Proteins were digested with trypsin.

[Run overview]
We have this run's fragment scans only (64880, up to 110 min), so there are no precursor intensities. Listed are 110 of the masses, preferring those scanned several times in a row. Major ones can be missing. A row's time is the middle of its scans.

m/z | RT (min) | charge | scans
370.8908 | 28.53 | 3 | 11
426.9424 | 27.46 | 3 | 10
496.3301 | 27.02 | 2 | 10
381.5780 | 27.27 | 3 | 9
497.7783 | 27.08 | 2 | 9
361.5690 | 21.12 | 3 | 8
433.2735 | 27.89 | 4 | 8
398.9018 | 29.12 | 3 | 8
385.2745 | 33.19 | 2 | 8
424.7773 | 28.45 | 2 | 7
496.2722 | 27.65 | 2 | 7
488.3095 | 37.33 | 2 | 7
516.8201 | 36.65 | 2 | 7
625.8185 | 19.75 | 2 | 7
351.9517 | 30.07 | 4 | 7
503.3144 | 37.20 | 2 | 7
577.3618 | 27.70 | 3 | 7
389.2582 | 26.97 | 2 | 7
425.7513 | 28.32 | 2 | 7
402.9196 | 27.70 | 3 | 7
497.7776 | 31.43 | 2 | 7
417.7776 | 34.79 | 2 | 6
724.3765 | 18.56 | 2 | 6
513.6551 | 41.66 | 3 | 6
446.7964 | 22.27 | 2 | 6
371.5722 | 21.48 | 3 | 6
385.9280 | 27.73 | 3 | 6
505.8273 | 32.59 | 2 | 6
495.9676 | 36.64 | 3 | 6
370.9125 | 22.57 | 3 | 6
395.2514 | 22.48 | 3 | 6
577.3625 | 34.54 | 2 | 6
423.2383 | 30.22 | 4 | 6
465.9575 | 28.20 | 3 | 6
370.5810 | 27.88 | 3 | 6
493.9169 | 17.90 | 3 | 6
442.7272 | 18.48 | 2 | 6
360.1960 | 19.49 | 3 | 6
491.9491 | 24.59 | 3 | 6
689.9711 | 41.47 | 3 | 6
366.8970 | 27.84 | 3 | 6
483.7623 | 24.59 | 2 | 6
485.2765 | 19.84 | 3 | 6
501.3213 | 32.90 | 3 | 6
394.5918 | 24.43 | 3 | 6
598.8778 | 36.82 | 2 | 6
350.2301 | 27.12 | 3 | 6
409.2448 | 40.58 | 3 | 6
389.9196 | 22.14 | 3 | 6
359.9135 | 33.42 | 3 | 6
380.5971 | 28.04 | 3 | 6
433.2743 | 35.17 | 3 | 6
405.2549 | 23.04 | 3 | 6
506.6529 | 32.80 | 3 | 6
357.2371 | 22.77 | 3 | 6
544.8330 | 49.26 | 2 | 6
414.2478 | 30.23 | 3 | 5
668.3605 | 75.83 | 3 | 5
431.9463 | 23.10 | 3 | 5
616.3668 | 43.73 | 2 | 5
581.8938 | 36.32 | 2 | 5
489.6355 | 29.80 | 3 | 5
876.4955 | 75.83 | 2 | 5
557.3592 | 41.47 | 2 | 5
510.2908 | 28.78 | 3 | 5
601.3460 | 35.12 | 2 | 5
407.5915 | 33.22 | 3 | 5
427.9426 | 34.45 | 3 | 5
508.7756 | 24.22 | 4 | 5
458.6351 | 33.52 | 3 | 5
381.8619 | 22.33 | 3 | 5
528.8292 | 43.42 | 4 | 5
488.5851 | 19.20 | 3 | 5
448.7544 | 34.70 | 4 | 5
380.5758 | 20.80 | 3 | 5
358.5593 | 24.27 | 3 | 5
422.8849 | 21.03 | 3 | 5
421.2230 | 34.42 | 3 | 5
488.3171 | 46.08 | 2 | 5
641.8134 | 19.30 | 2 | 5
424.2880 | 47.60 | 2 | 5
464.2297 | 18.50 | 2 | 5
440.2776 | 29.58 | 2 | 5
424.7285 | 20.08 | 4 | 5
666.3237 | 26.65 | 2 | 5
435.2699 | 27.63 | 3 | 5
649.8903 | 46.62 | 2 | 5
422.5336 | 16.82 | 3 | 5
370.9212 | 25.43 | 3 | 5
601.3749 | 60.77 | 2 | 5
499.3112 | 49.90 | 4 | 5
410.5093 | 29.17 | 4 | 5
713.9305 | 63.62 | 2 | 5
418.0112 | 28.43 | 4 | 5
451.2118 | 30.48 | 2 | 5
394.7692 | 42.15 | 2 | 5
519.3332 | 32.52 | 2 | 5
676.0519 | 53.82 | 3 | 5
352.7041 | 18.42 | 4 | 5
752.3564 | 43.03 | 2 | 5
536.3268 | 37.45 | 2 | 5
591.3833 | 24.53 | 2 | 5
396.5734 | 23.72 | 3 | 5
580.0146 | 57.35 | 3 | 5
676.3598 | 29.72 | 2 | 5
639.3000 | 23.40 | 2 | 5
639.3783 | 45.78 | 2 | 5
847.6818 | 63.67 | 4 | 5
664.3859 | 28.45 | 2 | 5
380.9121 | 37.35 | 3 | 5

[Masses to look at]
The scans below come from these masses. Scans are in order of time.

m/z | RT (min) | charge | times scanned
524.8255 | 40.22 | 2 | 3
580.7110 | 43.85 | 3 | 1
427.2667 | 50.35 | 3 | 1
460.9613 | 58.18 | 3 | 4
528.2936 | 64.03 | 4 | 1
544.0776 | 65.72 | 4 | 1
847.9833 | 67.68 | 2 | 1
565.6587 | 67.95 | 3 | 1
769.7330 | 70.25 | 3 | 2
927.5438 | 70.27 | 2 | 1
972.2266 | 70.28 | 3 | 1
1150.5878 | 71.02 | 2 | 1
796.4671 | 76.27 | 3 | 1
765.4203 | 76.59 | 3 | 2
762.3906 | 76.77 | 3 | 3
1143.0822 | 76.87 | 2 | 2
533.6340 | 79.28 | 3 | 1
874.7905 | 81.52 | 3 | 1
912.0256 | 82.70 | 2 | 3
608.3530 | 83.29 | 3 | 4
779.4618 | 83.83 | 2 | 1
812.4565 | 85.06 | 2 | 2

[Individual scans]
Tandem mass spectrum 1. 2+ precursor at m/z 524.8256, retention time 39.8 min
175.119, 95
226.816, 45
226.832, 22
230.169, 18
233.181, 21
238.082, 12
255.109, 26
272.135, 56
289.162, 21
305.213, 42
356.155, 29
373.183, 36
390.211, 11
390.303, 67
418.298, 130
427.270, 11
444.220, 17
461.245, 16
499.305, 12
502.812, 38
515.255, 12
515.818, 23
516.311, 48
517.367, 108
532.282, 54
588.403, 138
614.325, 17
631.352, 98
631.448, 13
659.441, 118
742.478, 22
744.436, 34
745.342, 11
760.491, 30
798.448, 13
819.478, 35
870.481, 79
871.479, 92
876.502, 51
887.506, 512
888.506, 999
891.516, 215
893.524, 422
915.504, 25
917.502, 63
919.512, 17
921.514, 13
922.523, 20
Possible sequences: {"(tmtpro)-IVAATNR": 0.99}
Identified fragments: y(1) +R 175.119 | y(2) +N 289.162 | y(3) +T 390.211 | y(4) +A 461.245 | y(5) +A 532.282 | y(6) +V 631.352 | b(1) +(tmtpro)-I 418.298 | b(2) +V 517.367 | b(3) +A 588.403 | b(4) +A 659.441 | b(5) +T 760.491 | y(2)-NH3 272.135 | y(3)-NH3 373.183 | y(4)-NH3 444.220 | y(5)-NH3 515.255 | y(6)-NH3 614.325 | b(5)-H2O 742.478 | a(1) 390.303 | a(4) 631.448 | precursor-H2O²⁺ 515.818 | precursor-NH3²⁺ 516.311 | cleaved tag 305.213

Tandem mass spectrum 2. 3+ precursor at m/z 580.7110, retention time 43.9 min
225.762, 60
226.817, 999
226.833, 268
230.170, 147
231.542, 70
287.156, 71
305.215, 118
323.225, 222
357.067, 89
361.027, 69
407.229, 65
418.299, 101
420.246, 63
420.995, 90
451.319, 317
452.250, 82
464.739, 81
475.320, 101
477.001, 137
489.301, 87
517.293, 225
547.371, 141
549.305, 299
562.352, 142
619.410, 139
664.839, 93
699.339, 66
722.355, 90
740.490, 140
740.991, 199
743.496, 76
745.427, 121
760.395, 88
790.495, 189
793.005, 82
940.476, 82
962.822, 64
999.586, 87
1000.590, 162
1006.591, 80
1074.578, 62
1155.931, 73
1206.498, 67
Possible sequences: no peptide assigned

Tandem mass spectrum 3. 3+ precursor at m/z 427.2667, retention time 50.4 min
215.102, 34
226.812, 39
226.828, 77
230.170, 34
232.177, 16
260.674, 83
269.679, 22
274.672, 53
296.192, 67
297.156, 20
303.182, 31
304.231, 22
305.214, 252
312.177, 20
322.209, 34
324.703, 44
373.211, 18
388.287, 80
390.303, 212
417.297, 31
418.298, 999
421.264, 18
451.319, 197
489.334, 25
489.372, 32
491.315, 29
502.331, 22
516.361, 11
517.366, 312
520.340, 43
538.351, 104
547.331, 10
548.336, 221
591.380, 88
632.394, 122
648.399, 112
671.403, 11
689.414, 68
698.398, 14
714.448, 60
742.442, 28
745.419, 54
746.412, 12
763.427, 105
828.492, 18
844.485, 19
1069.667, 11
Possible sequences: unassigned

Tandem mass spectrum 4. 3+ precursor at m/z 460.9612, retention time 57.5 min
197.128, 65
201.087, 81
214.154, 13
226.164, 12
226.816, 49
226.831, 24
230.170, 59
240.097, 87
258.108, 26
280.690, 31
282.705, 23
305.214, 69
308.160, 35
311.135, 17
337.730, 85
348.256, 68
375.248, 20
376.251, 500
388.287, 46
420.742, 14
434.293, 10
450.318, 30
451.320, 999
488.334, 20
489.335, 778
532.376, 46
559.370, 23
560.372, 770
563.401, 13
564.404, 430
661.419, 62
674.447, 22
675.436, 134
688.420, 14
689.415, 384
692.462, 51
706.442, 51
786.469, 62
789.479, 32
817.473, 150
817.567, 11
Possible sequences: {"(tmtpro)-AIAEQLK(tmtpro)": 0.95}
Identified fragments: y(1) +K(tmtpro) 451.320 | y(1)²⁺ 226.164 | y(2) +L 564.404 | y(2)²⁺ 282.705 | y(3) +Q 692.462 | b(1) +(tmtpro)-A 376.251 | b(2) +I 489.335 | b(3) +A 560.372 | b(4) +E 689.415 | b(5) +Q 817.473 | y(1)-NH3 434.293 | y(3)-H2O 674.447 | y(3)-NH3 675.436 | a(1) 348.256 | a(3) 532.376 | a(4) 661.419 | a(5) 789.479 | int. AE 201.087 | int. EQ-H2O 240.097 | int. EQ 258.108 | cleaved tag 305.214

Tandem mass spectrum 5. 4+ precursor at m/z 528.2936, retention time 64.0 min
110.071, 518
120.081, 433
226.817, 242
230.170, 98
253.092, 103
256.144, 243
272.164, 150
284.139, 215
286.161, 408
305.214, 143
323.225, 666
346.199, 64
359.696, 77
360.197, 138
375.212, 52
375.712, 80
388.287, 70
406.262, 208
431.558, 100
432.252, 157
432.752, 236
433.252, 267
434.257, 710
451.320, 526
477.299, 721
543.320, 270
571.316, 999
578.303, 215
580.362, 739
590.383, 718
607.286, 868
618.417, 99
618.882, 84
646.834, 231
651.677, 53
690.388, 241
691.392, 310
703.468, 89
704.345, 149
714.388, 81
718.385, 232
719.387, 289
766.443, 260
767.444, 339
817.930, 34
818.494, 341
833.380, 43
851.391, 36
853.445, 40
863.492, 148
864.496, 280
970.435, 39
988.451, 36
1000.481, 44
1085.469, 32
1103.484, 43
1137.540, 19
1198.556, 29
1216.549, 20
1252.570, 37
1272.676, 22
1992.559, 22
Possible sequences: no reliable match

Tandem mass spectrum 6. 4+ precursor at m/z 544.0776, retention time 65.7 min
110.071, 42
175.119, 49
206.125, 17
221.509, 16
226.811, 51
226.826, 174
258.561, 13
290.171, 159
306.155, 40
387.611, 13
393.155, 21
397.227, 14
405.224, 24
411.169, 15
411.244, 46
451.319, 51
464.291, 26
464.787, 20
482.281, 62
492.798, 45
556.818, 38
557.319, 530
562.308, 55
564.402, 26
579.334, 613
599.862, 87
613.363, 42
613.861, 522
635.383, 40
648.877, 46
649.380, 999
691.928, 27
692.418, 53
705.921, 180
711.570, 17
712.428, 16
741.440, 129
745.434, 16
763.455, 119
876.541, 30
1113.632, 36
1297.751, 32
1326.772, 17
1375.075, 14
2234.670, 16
Possible sequences: {"(tmtpro)-RPGALQGEIAIAIPAHVR": 0.99}
Identified fragments: y(1) +R 175.119 | y(3) +HV 411.244 | y(3)²⁺ 206.125 | y(4) +A 482.281 | y(5) +P 579.334 | y(5)²⁺ 290.171 | y(6) +I 692.418 | y(7) +A 763.455 | y(8) +I 876.541 | b(6)²⁺ 464.291 | b(7)²⁺ +G 492.798 | b(8) +E 1113.632 | b(8)²⁺ 557.319 | b(9)²⁺ +I 613.861 | b(10) +A 1297.751 | b(10)²⁺ 649.380 | b(11)²⁺ +I 705.921 | b(12)²⁺ +A 741.440 | y(5)-NH3 562.308 | int. PAH 306.155 | int. PAHV 405.224 | H immonium 110.071

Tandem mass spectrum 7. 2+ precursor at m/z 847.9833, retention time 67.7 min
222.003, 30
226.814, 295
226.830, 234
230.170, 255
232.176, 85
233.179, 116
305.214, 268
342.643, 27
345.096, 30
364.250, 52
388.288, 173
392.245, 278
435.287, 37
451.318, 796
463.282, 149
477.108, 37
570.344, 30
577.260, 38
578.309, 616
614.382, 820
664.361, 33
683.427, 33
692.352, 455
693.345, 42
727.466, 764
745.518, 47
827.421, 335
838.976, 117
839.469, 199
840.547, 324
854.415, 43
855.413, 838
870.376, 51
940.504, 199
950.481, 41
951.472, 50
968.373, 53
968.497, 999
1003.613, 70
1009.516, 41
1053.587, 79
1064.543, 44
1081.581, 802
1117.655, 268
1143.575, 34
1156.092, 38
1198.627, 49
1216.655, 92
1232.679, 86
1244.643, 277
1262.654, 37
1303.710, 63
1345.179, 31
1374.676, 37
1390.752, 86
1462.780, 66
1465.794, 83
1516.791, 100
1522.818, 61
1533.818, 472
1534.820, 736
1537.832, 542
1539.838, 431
Possible sequences: {"(tmtpro)-SADNYLLYK(tmtpro)": 0.99}
Identified fragments: y(1) +K(tmtpro) 451.318 | y(2) +Y 614.382 | y(3) +L 727.466 | y(4) +L 840.547 | y(5) +Y 1003.613 | y(6) +N 1117.655 | y(7) +D 1232.679 | y(8) +A 1303.710 | b(1) +(tmtpro)-S 392.245 | b(2) +A 463.282 | b(3) +D 578.309 | b(4) +N 692.352 | b(5) +Y 855.413 | b(6) +L 968.497 | b(7) +L 1081.581 | b(8) +Y 1244.643 | b(6)-H2O 950.481 | b(6)-NH3 951.472 | a(1) 364.250 | a(2) 435.287 | a(4) 664.361 | a(5) 827.421 | a(6) 940.504 | a(7) 1053.587 | a(8) 1216.655 | precursor-H2O²⁺ 838.976 | precursor-NH3²⁺ 839.469 | cleaved tag 305.214

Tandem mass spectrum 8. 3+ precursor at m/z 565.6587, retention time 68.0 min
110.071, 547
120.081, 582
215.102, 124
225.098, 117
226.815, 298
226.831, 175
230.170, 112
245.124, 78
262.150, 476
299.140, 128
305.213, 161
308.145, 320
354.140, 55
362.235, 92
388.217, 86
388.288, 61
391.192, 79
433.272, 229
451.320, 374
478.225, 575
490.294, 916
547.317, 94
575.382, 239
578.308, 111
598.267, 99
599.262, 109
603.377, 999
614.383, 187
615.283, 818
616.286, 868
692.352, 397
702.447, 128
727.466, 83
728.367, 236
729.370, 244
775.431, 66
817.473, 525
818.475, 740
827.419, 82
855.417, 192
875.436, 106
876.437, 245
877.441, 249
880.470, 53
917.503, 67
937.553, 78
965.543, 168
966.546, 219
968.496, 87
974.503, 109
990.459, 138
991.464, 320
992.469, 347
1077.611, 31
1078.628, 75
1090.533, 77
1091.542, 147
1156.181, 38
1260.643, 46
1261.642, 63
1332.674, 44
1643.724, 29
Same neutral mass as scan 7, at another charge and at about the same time. The peaks in common include scan 7's b(3), b(4), b(5), b(6), y(1), y(2) and y(3).
Possible sequences: {"(tmtpro)-SADNYLLYK(tmtpro)": 0.90}
Identified fragments: y(1) +K(tmtpro) 451.320 | y(2) +Y 614.383 | y(3) +L 727.466 | b(3) +(tmtpro)-SAD 578.308 | b(4) +N 692.352 | b(5) +Y 855.417 | b(6) +L 968.496 | a(5) 827.419 | cleaved tag 305.213
Probable second peptide in the scan: (tmtpro)-GAGLVDFIHSESR (3+, m/z 564.64): y(2) 262.150 | y(3) 391.192 | b(2) 433.272 | y(4) 478.225 | b(3) 490.294 | b(4) 603.377 | y(5) 615.283 | b(5) 702.447 | y(6) 728.367 | b(6) 817.473 | y(7) 875.436 | y(8) 990.459

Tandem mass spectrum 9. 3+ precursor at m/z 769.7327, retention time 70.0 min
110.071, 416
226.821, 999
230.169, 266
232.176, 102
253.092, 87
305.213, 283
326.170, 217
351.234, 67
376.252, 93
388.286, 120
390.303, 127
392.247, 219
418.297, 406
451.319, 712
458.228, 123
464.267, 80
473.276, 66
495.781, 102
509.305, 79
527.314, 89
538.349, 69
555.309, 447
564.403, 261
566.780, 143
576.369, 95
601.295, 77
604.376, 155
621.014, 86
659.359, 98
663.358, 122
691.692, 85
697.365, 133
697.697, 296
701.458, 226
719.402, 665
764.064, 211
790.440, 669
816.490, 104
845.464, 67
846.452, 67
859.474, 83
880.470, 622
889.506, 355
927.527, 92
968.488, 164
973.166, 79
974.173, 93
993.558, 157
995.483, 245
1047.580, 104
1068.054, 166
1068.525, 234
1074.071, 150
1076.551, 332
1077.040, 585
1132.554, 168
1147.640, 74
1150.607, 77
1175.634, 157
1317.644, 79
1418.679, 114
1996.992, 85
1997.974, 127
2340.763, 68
Possible sequences: {"(tmtpro)-LWDAVTGQHDK(tmtpro)DDQA": 0.99}
Identified fragments: y(5) 880.470 | y(7) +HD 1132.554 | y(7)²⁺ 566.780 | y(9) +GQ 1317.644 | y(10) +T 1418.679 | b(1) +(tmtpro)-L 418.297 | b(2) +W 604.376 | b(3) +D 719.402 | b(4) +A 790.440 | b(5) +V 889.506 | b(7) +TG 1047.580 | b(8) +Q 1175.634 | a(1) 390.303 | a(8) 1147.640 | int. DK(tmtpro)D 663.358 | H immonium 110.071 | cleaved tag 305.213

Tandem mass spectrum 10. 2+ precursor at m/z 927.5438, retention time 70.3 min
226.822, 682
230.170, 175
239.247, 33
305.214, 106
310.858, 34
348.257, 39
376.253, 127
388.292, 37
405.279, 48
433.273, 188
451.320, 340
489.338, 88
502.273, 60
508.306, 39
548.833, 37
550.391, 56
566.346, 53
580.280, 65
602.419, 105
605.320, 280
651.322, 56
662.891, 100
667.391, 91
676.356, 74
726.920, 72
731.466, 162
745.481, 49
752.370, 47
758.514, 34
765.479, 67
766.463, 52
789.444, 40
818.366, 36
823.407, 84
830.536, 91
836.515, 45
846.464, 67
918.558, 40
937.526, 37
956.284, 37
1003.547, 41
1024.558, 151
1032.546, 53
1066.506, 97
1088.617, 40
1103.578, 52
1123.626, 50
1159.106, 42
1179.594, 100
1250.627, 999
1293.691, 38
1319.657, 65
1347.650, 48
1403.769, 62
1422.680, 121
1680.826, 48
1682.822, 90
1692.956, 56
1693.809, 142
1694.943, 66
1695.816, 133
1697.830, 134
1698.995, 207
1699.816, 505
Possible sequences: {"(tmtpro)-ALLEVSGNVTDK(tmtpro)": 0.99}
Identified fragments: y(1) +K(tmtpro) 451.320 | y(2) +D 566.346 | y(3) +T 667.391 | y(4) +V 766.463 | y(6) +GN 937.526 | y(7) +S 1024.558 | y(8) +V 1123.626 | b(1) +(tmtpro)-A 376.253 | b(2) +L 489.338 | b(3) +L 602.419 | b(4) +E 731.466 | b(5) +V 830.536 | b(8) +SGN 1088.617 | b(11) +VTD 1403.769 | a(1) 348.257 | cleaved tag 305.214

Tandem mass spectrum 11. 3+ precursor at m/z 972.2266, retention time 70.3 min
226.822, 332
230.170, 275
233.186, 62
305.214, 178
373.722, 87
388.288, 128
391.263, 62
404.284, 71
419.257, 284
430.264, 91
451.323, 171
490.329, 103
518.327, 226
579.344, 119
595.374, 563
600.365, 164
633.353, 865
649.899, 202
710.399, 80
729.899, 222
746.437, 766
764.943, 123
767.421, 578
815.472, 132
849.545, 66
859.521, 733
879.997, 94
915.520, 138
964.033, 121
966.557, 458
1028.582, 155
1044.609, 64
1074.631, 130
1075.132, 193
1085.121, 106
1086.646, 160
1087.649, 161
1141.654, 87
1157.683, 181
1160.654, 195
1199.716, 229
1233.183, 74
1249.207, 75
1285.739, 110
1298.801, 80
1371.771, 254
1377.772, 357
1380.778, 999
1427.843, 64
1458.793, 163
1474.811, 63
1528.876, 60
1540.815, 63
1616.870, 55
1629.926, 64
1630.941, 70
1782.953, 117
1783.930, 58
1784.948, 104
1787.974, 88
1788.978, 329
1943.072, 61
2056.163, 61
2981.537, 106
Possible sequences: {"(tmtpro)-NVDIILNAQTTEVK(tmtpro)GDGSK(tmtpro)": 0.99}
Identified fragments: y(1) +K(tmtpro) 451.323 | y(3) +GS 595.374 | y(4) +D 710.399 | y(5) +G 767.421 | y(6) +K(tmtpro) 1199.716 | y(6)²⁺ 600.365 | y(7) +V 1298.801 | y(7)²⁺ 649.899 | y(8) +E 1427.843 | y(9) +T 1528.876 | y(9)²⁺ 764.943 | y(10) +T 1629.926 | y(10)²⁺ 815.472 | y(13) +NAQ 1943.072 | y(14) +L 2056.163 | y(14)²⁺ 1028.582 | y(15)²⁺ +I 1085.121 | y(16)²⁺ +I 1141.654 | b(1) +(tmtpro)-N 419.257 | b(2) +V 518.327 | b(3) +D 633.353 | b(4) +I 746.437 | b(5) +I 859.521 | b(7) +LN 1086.646 | b(8) +A 1157.683 | b(9) +Q 1285.739 | b(12) +TTE 1616.870 | b(14)²⁺ +VK(tmtpro) 1074.631 | b(16)²⁺ +GD 1160.654 | a(1) 391.263 | a(2) 490.329 | precursor-NH3³⁺ 966.557 | cleaved tag 305.214 | b(14)²⁺ isotope 1075.132 | b(7) isotope 1087.649 | y(10) isotope 1630.941

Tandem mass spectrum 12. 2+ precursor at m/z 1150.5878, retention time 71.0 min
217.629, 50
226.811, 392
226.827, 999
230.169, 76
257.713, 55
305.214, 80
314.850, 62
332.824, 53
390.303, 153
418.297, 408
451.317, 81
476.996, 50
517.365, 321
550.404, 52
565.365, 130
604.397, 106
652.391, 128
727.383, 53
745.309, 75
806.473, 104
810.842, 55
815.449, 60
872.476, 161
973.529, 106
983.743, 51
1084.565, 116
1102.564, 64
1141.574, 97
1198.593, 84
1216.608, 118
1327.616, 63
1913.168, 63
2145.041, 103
Possible sequences: {"(tmtpro)-LVSW(ox)YDNETGYSNK(tmtpro)": 0.90}
Identified fragments: y(1) +K(tmtpro) 451.317 | y(2) +N 565.365 | y(3) +S 652.391 | y(4) +Y 815.449 | y(5) +G 872.476 | y(6) +T 973.529 | y(7) +E 1102.564 | y(8) +N 1216.608 | b(1) +(tmtpro)-L 418.297 | b(2) +V 517.365 | b(3) +S 604.397 | b(4) +W(ox) 806.473 | b(6) +YD 1084.565 | b(7) +N 1198.593 | a(1) 390.303 | precursor-H2O²⁺ 1141.574 | cleaved tag 305.214

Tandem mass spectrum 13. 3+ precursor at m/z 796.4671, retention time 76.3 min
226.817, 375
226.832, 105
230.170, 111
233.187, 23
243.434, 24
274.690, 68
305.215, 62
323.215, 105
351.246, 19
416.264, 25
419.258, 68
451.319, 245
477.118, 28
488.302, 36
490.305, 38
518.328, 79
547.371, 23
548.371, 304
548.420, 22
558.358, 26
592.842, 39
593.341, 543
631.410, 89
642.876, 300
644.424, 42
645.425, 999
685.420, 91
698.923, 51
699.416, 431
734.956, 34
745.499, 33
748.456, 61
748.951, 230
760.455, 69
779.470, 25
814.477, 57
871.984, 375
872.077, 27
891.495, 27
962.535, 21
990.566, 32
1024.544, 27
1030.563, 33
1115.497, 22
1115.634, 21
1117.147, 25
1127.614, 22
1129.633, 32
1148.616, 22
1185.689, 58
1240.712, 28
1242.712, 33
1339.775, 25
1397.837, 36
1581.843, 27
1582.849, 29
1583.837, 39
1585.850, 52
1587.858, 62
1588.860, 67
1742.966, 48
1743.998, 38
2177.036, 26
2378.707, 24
Possible sequences: {"(tmtpro)-GEK(tmtpro)FDVIVMDPPK(tmtpro)": 0.99}
Identified fragments: y(1) +K(tmtpro) 451.319 | y(2) +P 548.371 | y(2)²⁺ 274.690 | y(3) +P 645.425 | y(3)²⁺ 323.215 | y(4) +D 760.455 | y(5) +M 891.495 | y(6) +V 990.566 | b(5) 1185.689 | b(5)²⁺ 593.341 | b(6)²⁺ +V 642.876 | b(7) +I 1397.837 | b(7)²⁺ 699.416 | b(8)²⁺ +V 748.951 | b(9)²⁺ +M 814.477 | b(10) +D 1742.966 | b(10)²⁺ 871.984 | cleaved tag 305.215

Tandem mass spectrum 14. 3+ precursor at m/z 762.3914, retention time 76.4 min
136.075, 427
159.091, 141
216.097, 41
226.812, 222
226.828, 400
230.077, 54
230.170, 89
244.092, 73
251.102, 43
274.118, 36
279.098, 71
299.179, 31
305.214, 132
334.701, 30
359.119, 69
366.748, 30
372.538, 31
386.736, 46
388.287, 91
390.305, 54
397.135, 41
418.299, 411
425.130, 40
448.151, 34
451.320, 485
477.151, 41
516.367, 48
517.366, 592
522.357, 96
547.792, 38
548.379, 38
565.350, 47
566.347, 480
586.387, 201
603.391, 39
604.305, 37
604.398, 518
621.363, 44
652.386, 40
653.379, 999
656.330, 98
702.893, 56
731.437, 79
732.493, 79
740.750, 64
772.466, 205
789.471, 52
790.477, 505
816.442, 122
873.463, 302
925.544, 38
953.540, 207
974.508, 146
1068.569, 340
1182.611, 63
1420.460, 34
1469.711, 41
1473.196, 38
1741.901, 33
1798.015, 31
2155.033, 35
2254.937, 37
Compared with scan 12, this peptide measures about 15.01 Da lighter. Shared peaks include scan 12's b(1), b(2), b(3) and y(1).
Possible sequences: {"(tmtpro)-LVSWYDNETGYSN(deam)K(tmtpro)": 0.99}
Identified fragments: y(1) +K(tmtpro) 451.320 | y(2) +N(deam) 566.347 | y(3) +S 653.379 | y(4) +Y 816.442 | y(5) +G 873.463 | y(6) +T 974.508 | b(1) +(tmtpro)-L 418.299 | b(2) +V 517.366 | b(3) +S 604.398 | b(4) +W 790.477 | b(5) +Y 953.540 | b(6) +D 1068.569 | b(7) +N 1182.611 | b(10) +ETG 1469.711 | b(3)-H2O 586.387 | b(4)-H2O 772.466 | a(1) 390.305 | a(5) 925.544 | int. NE-CO 216.097 | int. DN 230.077 | int. NE 244.092 | int. YS 251.102 | int. SW 274.118 | int. YD 279.098 | int. DNE 359.119 | Y immonium 136.075 | W immonium 159.091 | cleaved tag 305.214

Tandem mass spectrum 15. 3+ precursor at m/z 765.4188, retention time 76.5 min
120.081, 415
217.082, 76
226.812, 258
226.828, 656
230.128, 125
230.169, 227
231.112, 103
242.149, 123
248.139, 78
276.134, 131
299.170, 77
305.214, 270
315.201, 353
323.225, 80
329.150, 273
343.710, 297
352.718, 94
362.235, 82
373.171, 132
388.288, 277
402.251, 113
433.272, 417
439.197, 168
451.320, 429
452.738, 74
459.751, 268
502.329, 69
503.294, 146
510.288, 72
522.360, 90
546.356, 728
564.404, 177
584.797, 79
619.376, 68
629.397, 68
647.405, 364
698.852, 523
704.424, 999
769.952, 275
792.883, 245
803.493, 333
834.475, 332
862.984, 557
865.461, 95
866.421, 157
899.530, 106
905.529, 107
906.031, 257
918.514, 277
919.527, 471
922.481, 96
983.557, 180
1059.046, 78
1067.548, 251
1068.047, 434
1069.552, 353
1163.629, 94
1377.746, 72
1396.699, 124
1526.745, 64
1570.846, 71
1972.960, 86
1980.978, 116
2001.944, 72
Possible sequences: {"(tmtpro)-GAITGVDTSK(tmtpro)EGLQFY": 0.99}
Identified fragments: y(2) +FY 329.150 | b(1) +(tmtpro)-G 362.235 | b(2) +A 433.272 | b(3) +I 546.356 | b(4) +T 647.405 | b(5) +G 704.424 | b(6) +V 803.493 | b(7) +D 918.514 | b(10)²⁺ +TSK(tmtpro) 769.952 | b(11)²⁺ +E 834.475 | b(12)²⁺ +G 862.984 | b(13)²⁺ +L 919.527 | b(14)²⁺ +Q 983.557 | y(3)-H2O 439.197 | y(14)-H2O²⁺ 922.481 | b(4)-H2O 629.397 | int. DT 217.082 | int. LQ 242.149 | int. QF-CO 248.139 | int. QF 276.134 | int. GLQ 299.170 | int. TGVD 373.171 | int. K(tmtpro)EG 619.376 | F immonium 120.081 | cleaved tag 305.214

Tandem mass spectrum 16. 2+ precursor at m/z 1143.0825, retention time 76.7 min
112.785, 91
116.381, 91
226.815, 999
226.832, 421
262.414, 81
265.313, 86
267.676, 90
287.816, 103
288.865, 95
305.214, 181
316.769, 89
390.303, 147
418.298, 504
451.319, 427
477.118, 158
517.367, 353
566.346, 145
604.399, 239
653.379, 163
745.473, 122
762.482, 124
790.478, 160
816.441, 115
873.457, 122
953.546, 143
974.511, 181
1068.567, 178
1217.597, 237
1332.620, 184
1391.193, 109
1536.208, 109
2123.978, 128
Same neutral mass as scan 14, in a different charge state and at about the same time. The peaks in common include scan 14's b(5), b(6), y(1), y(2), y(3), y(4), y(5) and y(6).
Possible sequences: {"(tmtpro)-LVSWYDNETGYSN(deam)K(tmtpro)": 0.99}
Identified fragments: y(1) +K(tmtpro) 451.319 | y(2) +N(deam) 566.346 | y(3) +S 653.379 | y(4) +Y 816.441 | y(5) +G 873.457 | y(6) +T 974.511 | y(8) +NE 1217.597 | y(9) +D 1332.620 | b(1) +(tmtpro)-L 418.298 | b(2) +V 517.367 | b(3) +S 604.399 | b(4) +W 790.478 | b(5) +Y 953.546 | b(6) +D 1068.567 | a(1) 390.303 | a(4) 762.482 | cleaved tag 305.214

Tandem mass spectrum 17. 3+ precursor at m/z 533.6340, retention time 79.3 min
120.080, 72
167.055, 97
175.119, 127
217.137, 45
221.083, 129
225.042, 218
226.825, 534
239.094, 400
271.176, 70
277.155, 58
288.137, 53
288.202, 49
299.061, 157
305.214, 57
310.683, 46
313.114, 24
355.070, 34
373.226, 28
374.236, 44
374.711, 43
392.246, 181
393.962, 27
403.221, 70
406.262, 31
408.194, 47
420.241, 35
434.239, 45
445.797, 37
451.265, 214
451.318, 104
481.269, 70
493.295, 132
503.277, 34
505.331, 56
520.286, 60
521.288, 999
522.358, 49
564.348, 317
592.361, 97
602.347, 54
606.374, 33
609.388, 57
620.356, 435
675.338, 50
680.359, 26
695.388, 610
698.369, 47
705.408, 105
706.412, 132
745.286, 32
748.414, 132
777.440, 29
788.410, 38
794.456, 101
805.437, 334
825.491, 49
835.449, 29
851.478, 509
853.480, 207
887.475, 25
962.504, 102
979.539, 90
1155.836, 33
Possible sequences: {"(tmtpro)-SEVQGVMLYLR": 0.99}
Identified fragments: y(1) +R 175.119 | y(2) +L 288.202 | y(3) +Y 451.265 | y(4) +L 564.348 | y(5) +M 695.388 | y(6) +V 794.456 | y(7) +G 851.478 | y(8) +Q 979.539 | y(10)³⁺ +EV 403.221 | b(1) +(tmtpro)-S 392.246 | b(2) +E 521.288 | b(3) +V 620.356 | b(4) +Q 748.414 | b(5) +G 805.437 | y(2)-NH3 271.176 | y(3)-NH3 434.239 | y(8)-NH3 962.504 | b(2)-H2O 503.277 | b(3)-H2O 602.347 | b(5)-NH3 788.410 | b(6)-NH3 887.475 | a(2) 493.295 | a(3) 592.361 | a(5) 777.440 | int. LY 277.155 | int. GVM 288.137 | int. MLY 408.194 | cleaved tag 305.214

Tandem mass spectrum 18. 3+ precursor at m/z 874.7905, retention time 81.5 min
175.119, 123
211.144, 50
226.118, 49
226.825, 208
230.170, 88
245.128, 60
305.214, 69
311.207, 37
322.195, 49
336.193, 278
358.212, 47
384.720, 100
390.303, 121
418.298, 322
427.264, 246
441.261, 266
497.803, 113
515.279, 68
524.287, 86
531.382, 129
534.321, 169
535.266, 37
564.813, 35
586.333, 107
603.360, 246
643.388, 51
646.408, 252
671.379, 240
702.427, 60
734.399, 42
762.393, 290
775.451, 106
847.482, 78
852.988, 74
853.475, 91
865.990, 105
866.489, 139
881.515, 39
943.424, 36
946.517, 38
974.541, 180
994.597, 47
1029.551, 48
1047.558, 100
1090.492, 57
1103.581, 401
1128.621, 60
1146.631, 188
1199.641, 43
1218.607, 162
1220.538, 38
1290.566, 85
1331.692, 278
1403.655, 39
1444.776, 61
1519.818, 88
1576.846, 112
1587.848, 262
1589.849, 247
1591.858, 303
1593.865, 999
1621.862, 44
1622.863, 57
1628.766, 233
Possible sequences: {"(tmtpro)-TQHPLLPGAIAEFNQYEFSR": 0.99}
Identified fragments: y(1) +R 175.119 | y(7) 943.424 | y(8) +F 1090.492 | y(10) +AE 1290.566 | y(11) +I 1403.655 | y(14) +PGA 1628.766 | b(2) +(tmtpro)-TQ 534.321 | b(3) +H 671.379 | b(3)²⁺ 336.193 | b(4)²⁺ +P 384.720 | b(5) +L 881.515 | b(5)²⁺ 441.261 | b(6) +L 994.597 | b(6)²⁺ 497.803 | a(3) 643.388 | int. PGA 226.118 | cleaved tag 305.214

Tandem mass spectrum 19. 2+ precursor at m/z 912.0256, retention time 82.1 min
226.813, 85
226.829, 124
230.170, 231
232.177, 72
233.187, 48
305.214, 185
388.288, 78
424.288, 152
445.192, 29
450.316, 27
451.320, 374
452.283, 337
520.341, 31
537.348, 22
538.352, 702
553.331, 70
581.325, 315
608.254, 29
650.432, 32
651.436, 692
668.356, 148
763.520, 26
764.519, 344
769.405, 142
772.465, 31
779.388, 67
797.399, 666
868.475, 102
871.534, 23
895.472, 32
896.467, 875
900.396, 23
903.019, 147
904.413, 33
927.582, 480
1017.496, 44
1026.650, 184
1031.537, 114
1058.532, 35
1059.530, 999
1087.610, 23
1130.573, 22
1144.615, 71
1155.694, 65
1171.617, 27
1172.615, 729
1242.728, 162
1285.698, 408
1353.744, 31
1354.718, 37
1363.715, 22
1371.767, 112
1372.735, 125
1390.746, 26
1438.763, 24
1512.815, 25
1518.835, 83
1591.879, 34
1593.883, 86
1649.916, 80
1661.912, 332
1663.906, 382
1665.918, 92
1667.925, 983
Possible sequences: {"(tmtpro)-FESEVYILSK(tmtpro)": 0.99}
Identified fragments: y(1) +K(tmtpro) 451.320 | y(2) +S 538.352 | y(3) +L 651.436 | y(4) +I 764.519 | y(5) +Y 927.582 | y(6) +V 1026.650 | y(7) +E 1155.694 | y(8) +S 1242.728 | y(9) +E 1371.767 | b(1) +(tmtpro)-F 452.283 | b(2) +E 581.325 | b(3) +S 668.356 | b(4) +E 797.399 | b(5) +V 896.467 | b(6) +Y 1059.530 | b(7) +I 1172.615 | b(8) +L 1285.698 | b(9) +S 1372.735 | y(2)-H2O 520.341 | b(4)-H2O 779.388 | b(9)-H2O 1354.718 | a(1) 424.288 | a(2) 553.331 | a(4) 769.405 | a(5) 868.475 | a(6) 1031.537 | a(7) 1144.615 | precursor-H2O²⁺ 903.019 | int. ESEV 445.192 | cleaved tag 305.214

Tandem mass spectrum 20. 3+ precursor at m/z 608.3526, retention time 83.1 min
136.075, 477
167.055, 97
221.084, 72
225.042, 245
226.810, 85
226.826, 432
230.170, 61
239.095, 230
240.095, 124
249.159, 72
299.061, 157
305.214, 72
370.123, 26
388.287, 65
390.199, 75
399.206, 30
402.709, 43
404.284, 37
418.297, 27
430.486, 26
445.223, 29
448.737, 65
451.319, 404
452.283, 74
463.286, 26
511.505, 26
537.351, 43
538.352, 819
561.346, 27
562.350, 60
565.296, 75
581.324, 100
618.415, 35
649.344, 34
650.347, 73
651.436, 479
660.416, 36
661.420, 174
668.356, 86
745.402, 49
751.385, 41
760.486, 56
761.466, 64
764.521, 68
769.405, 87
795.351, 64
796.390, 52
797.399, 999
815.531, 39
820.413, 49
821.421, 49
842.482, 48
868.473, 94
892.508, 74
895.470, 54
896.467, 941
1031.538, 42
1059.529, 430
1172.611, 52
Same neutral mass as scan 19, in a different charge state. Recurring here: scan 19's b(4), b(5), b(6), b(7), y(1), y(2), y(3) and y(4).
Possible sequences: {"(tmtpro)-FESEVYILSK(tmtpro)": 0.99}
Identified fragments: y(1) +K(tmtpro) 451.319 | y(2) +S 538.352 | y(3) +L 651.436 | y(4) +I 764.521 | b(1) +(tmtpro)-F 452.283 | b(2) +E 581.324 | b(3) +S 668.356 | b(4) +E 797.399 | b(5) +V 896.467 | b(6) +Y 1059.529 | b(7) +I 1172.611 | b(3)-H2O 650.347 | a(4) 769.405 | a(5) 868.473 | a(6) 1031.538 | Y immonium 136.075 | cleaved tag 305.214

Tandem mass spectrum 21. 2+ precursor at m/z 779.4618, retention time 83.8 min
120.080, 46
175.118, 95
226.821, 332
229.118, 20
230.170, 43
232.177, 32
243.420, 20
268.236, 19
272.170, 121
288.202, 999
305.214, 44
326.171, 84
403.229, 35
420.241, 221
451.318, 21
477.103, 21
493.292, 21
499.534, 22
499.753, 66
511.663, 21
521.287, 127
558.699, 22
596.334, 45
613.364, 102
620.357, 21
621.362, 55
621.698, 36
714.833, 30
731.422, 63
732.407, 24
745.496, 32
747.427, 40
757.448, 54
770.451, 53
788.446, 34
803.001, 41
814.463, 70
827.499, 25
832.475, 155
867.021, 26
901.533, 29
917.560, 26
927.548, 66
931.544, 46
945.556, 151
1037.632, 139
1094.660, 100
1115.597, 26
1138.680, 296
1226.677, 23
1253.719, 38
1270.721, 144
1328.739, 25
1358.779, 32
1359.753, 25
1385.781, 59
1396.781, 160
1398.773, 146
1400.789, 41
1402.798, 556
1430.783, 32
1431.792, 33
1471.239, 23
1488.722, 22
Possible sequences: {"(tmtpro)-DTPLTLPLDIR": 0.99}
Identified fragments: y(1) +R 175.118 | y(2) +I 288.202 | y(3) +D 403.229 | y(5) +PL 613.364 | y(7) +TL 827.499 | y(9) +PL 1037.632 | y(10) +T 1138.680 | b(1) +(tmtpro)-D 420.241 | b(2) +T 521.287 | b(4) +PL 731.422 | b(5) +T 832.475 | b(6) +L 945.556 | b(9) +PLD 1270.721 | y(5)-NH3 596.334 | b(5)-H2O 814.463 | b(6)-H2O 927.548 | a(2) 493.292 | a(6) 917.560 | precursor-H2O²⁺ 770.451 | int. LD 229.118 | int. PLD 326.171 | cleaved tag 305.214

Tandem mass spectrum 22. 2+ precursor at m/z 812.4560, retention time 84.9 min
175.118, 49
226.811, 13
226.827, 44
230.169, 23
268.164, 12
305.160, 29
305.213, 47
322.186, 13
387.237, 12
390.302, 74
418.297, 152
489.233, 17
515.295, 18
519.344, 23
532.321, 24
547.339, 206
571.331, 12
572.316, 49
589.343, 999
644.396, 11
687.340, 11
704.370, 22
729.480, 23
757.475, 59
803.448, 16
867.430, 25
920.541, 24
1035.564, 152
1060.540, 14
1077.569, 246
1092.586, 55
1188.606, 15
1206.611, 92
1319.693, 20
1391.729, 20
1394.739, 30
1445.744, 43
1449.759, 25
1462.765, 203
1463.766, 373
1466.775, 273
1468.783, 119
Possible sequences: {"(tmtpro)-IEPLYDGPLFR": 0.99}
Identified fragments: y(1) +R 175.118 | y(2) +F 322.186 | y(4) +PL 532.321 | y(5) +G 589.343 | y(6) +D 704.370 | y(7) +Y 867.430 | y(9) +PL 1077.569 | y(10) +E 1206.611 | b(1) +(tmtpro)-I 418.297 | b(2) +E 547.339 | b(3) +P 644.396 | b(4) +L 757.475 | b(5) +Y 920.541 | b(6) +D 1035.564 | b(7) +G 1092.586 | y(2)-NH3 305.160 | y(4)-NH3 515.295 | y(5)-NH3 572.316 | y(6)-NH3 687.340 | y(9)-NH3 1060.540 | y(10)-H2O 1188.606 | a(1) 390.302 | a(2) 519.344 | a(4) 729.480 | precursor-H2O²⁺ 803.448 | int. GPL 268.164 | int. PLYD 489.233 | cleaved tag 305.213

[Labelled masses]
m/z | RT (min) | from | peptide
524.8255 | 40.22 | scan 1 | (tmtpro)-IVAATNR
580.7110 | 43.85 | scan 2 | unknown
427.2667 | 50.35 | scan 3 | unknown
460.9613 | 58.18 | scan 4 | (tmtpro)-AIAEQLK(tmtpro)
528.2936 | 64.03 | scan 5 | unknown
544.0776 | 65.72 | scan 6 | (tmtpro)-RPGALQGEIAIAIPAHVR
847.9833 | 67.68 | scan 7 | (tmtpro)-SADNYLLYK(tmtpro)
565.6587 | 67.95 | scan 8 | (tmtpro)-SADNYLLYK(tmtpro)
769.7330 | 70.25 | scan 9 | (tmtpro)-LWDAVTGQHDK(tmtpro)DDQA
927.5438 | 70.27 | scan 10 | (tmtpro)-ALLEVSGNVTDK(tmtpro)
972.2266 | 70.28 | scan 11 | (tmtpro)-NVDIILNAQTTEVK(tmtpro)GDGSK(tmtpro)
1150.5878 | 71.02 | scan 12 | (tmtpro)-LVSW(ox)YDNETGYSNK(tmtpro)
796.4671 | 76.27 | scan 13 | (tmtpro)-GEK(tmtpro)FDVIVMDPPK(tmtpro)
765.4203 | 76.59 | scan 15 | (tmtpro)-GAITGVDTSK(tmtpro)EGLQFY
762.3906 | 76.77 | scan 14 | (tmtpro)-LVSWYDNETGYSN(deam)K(tmtpro)
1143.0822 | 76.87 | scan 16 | (tmtpro)-LVSWYDNETGYSN(deam)K(tmtpro)
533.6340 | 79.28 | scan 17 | (tmtpro)-SEVQGVMLYLR
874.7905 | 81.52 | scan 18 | (tmtpro)-TQHPLLPGAIAEFNQYEFSR
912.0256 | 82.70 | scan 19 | (tmtpro)-FESEVYILSK(tmtpro)
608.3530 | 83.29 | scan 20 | (tmtpro)-FESEVYILSK(tmtpro)
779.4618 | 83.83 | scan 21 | (tmtpro)-DTPLTLPLDIR
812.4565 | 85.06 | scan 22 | (tmtpro)-IEPLYDGPLFR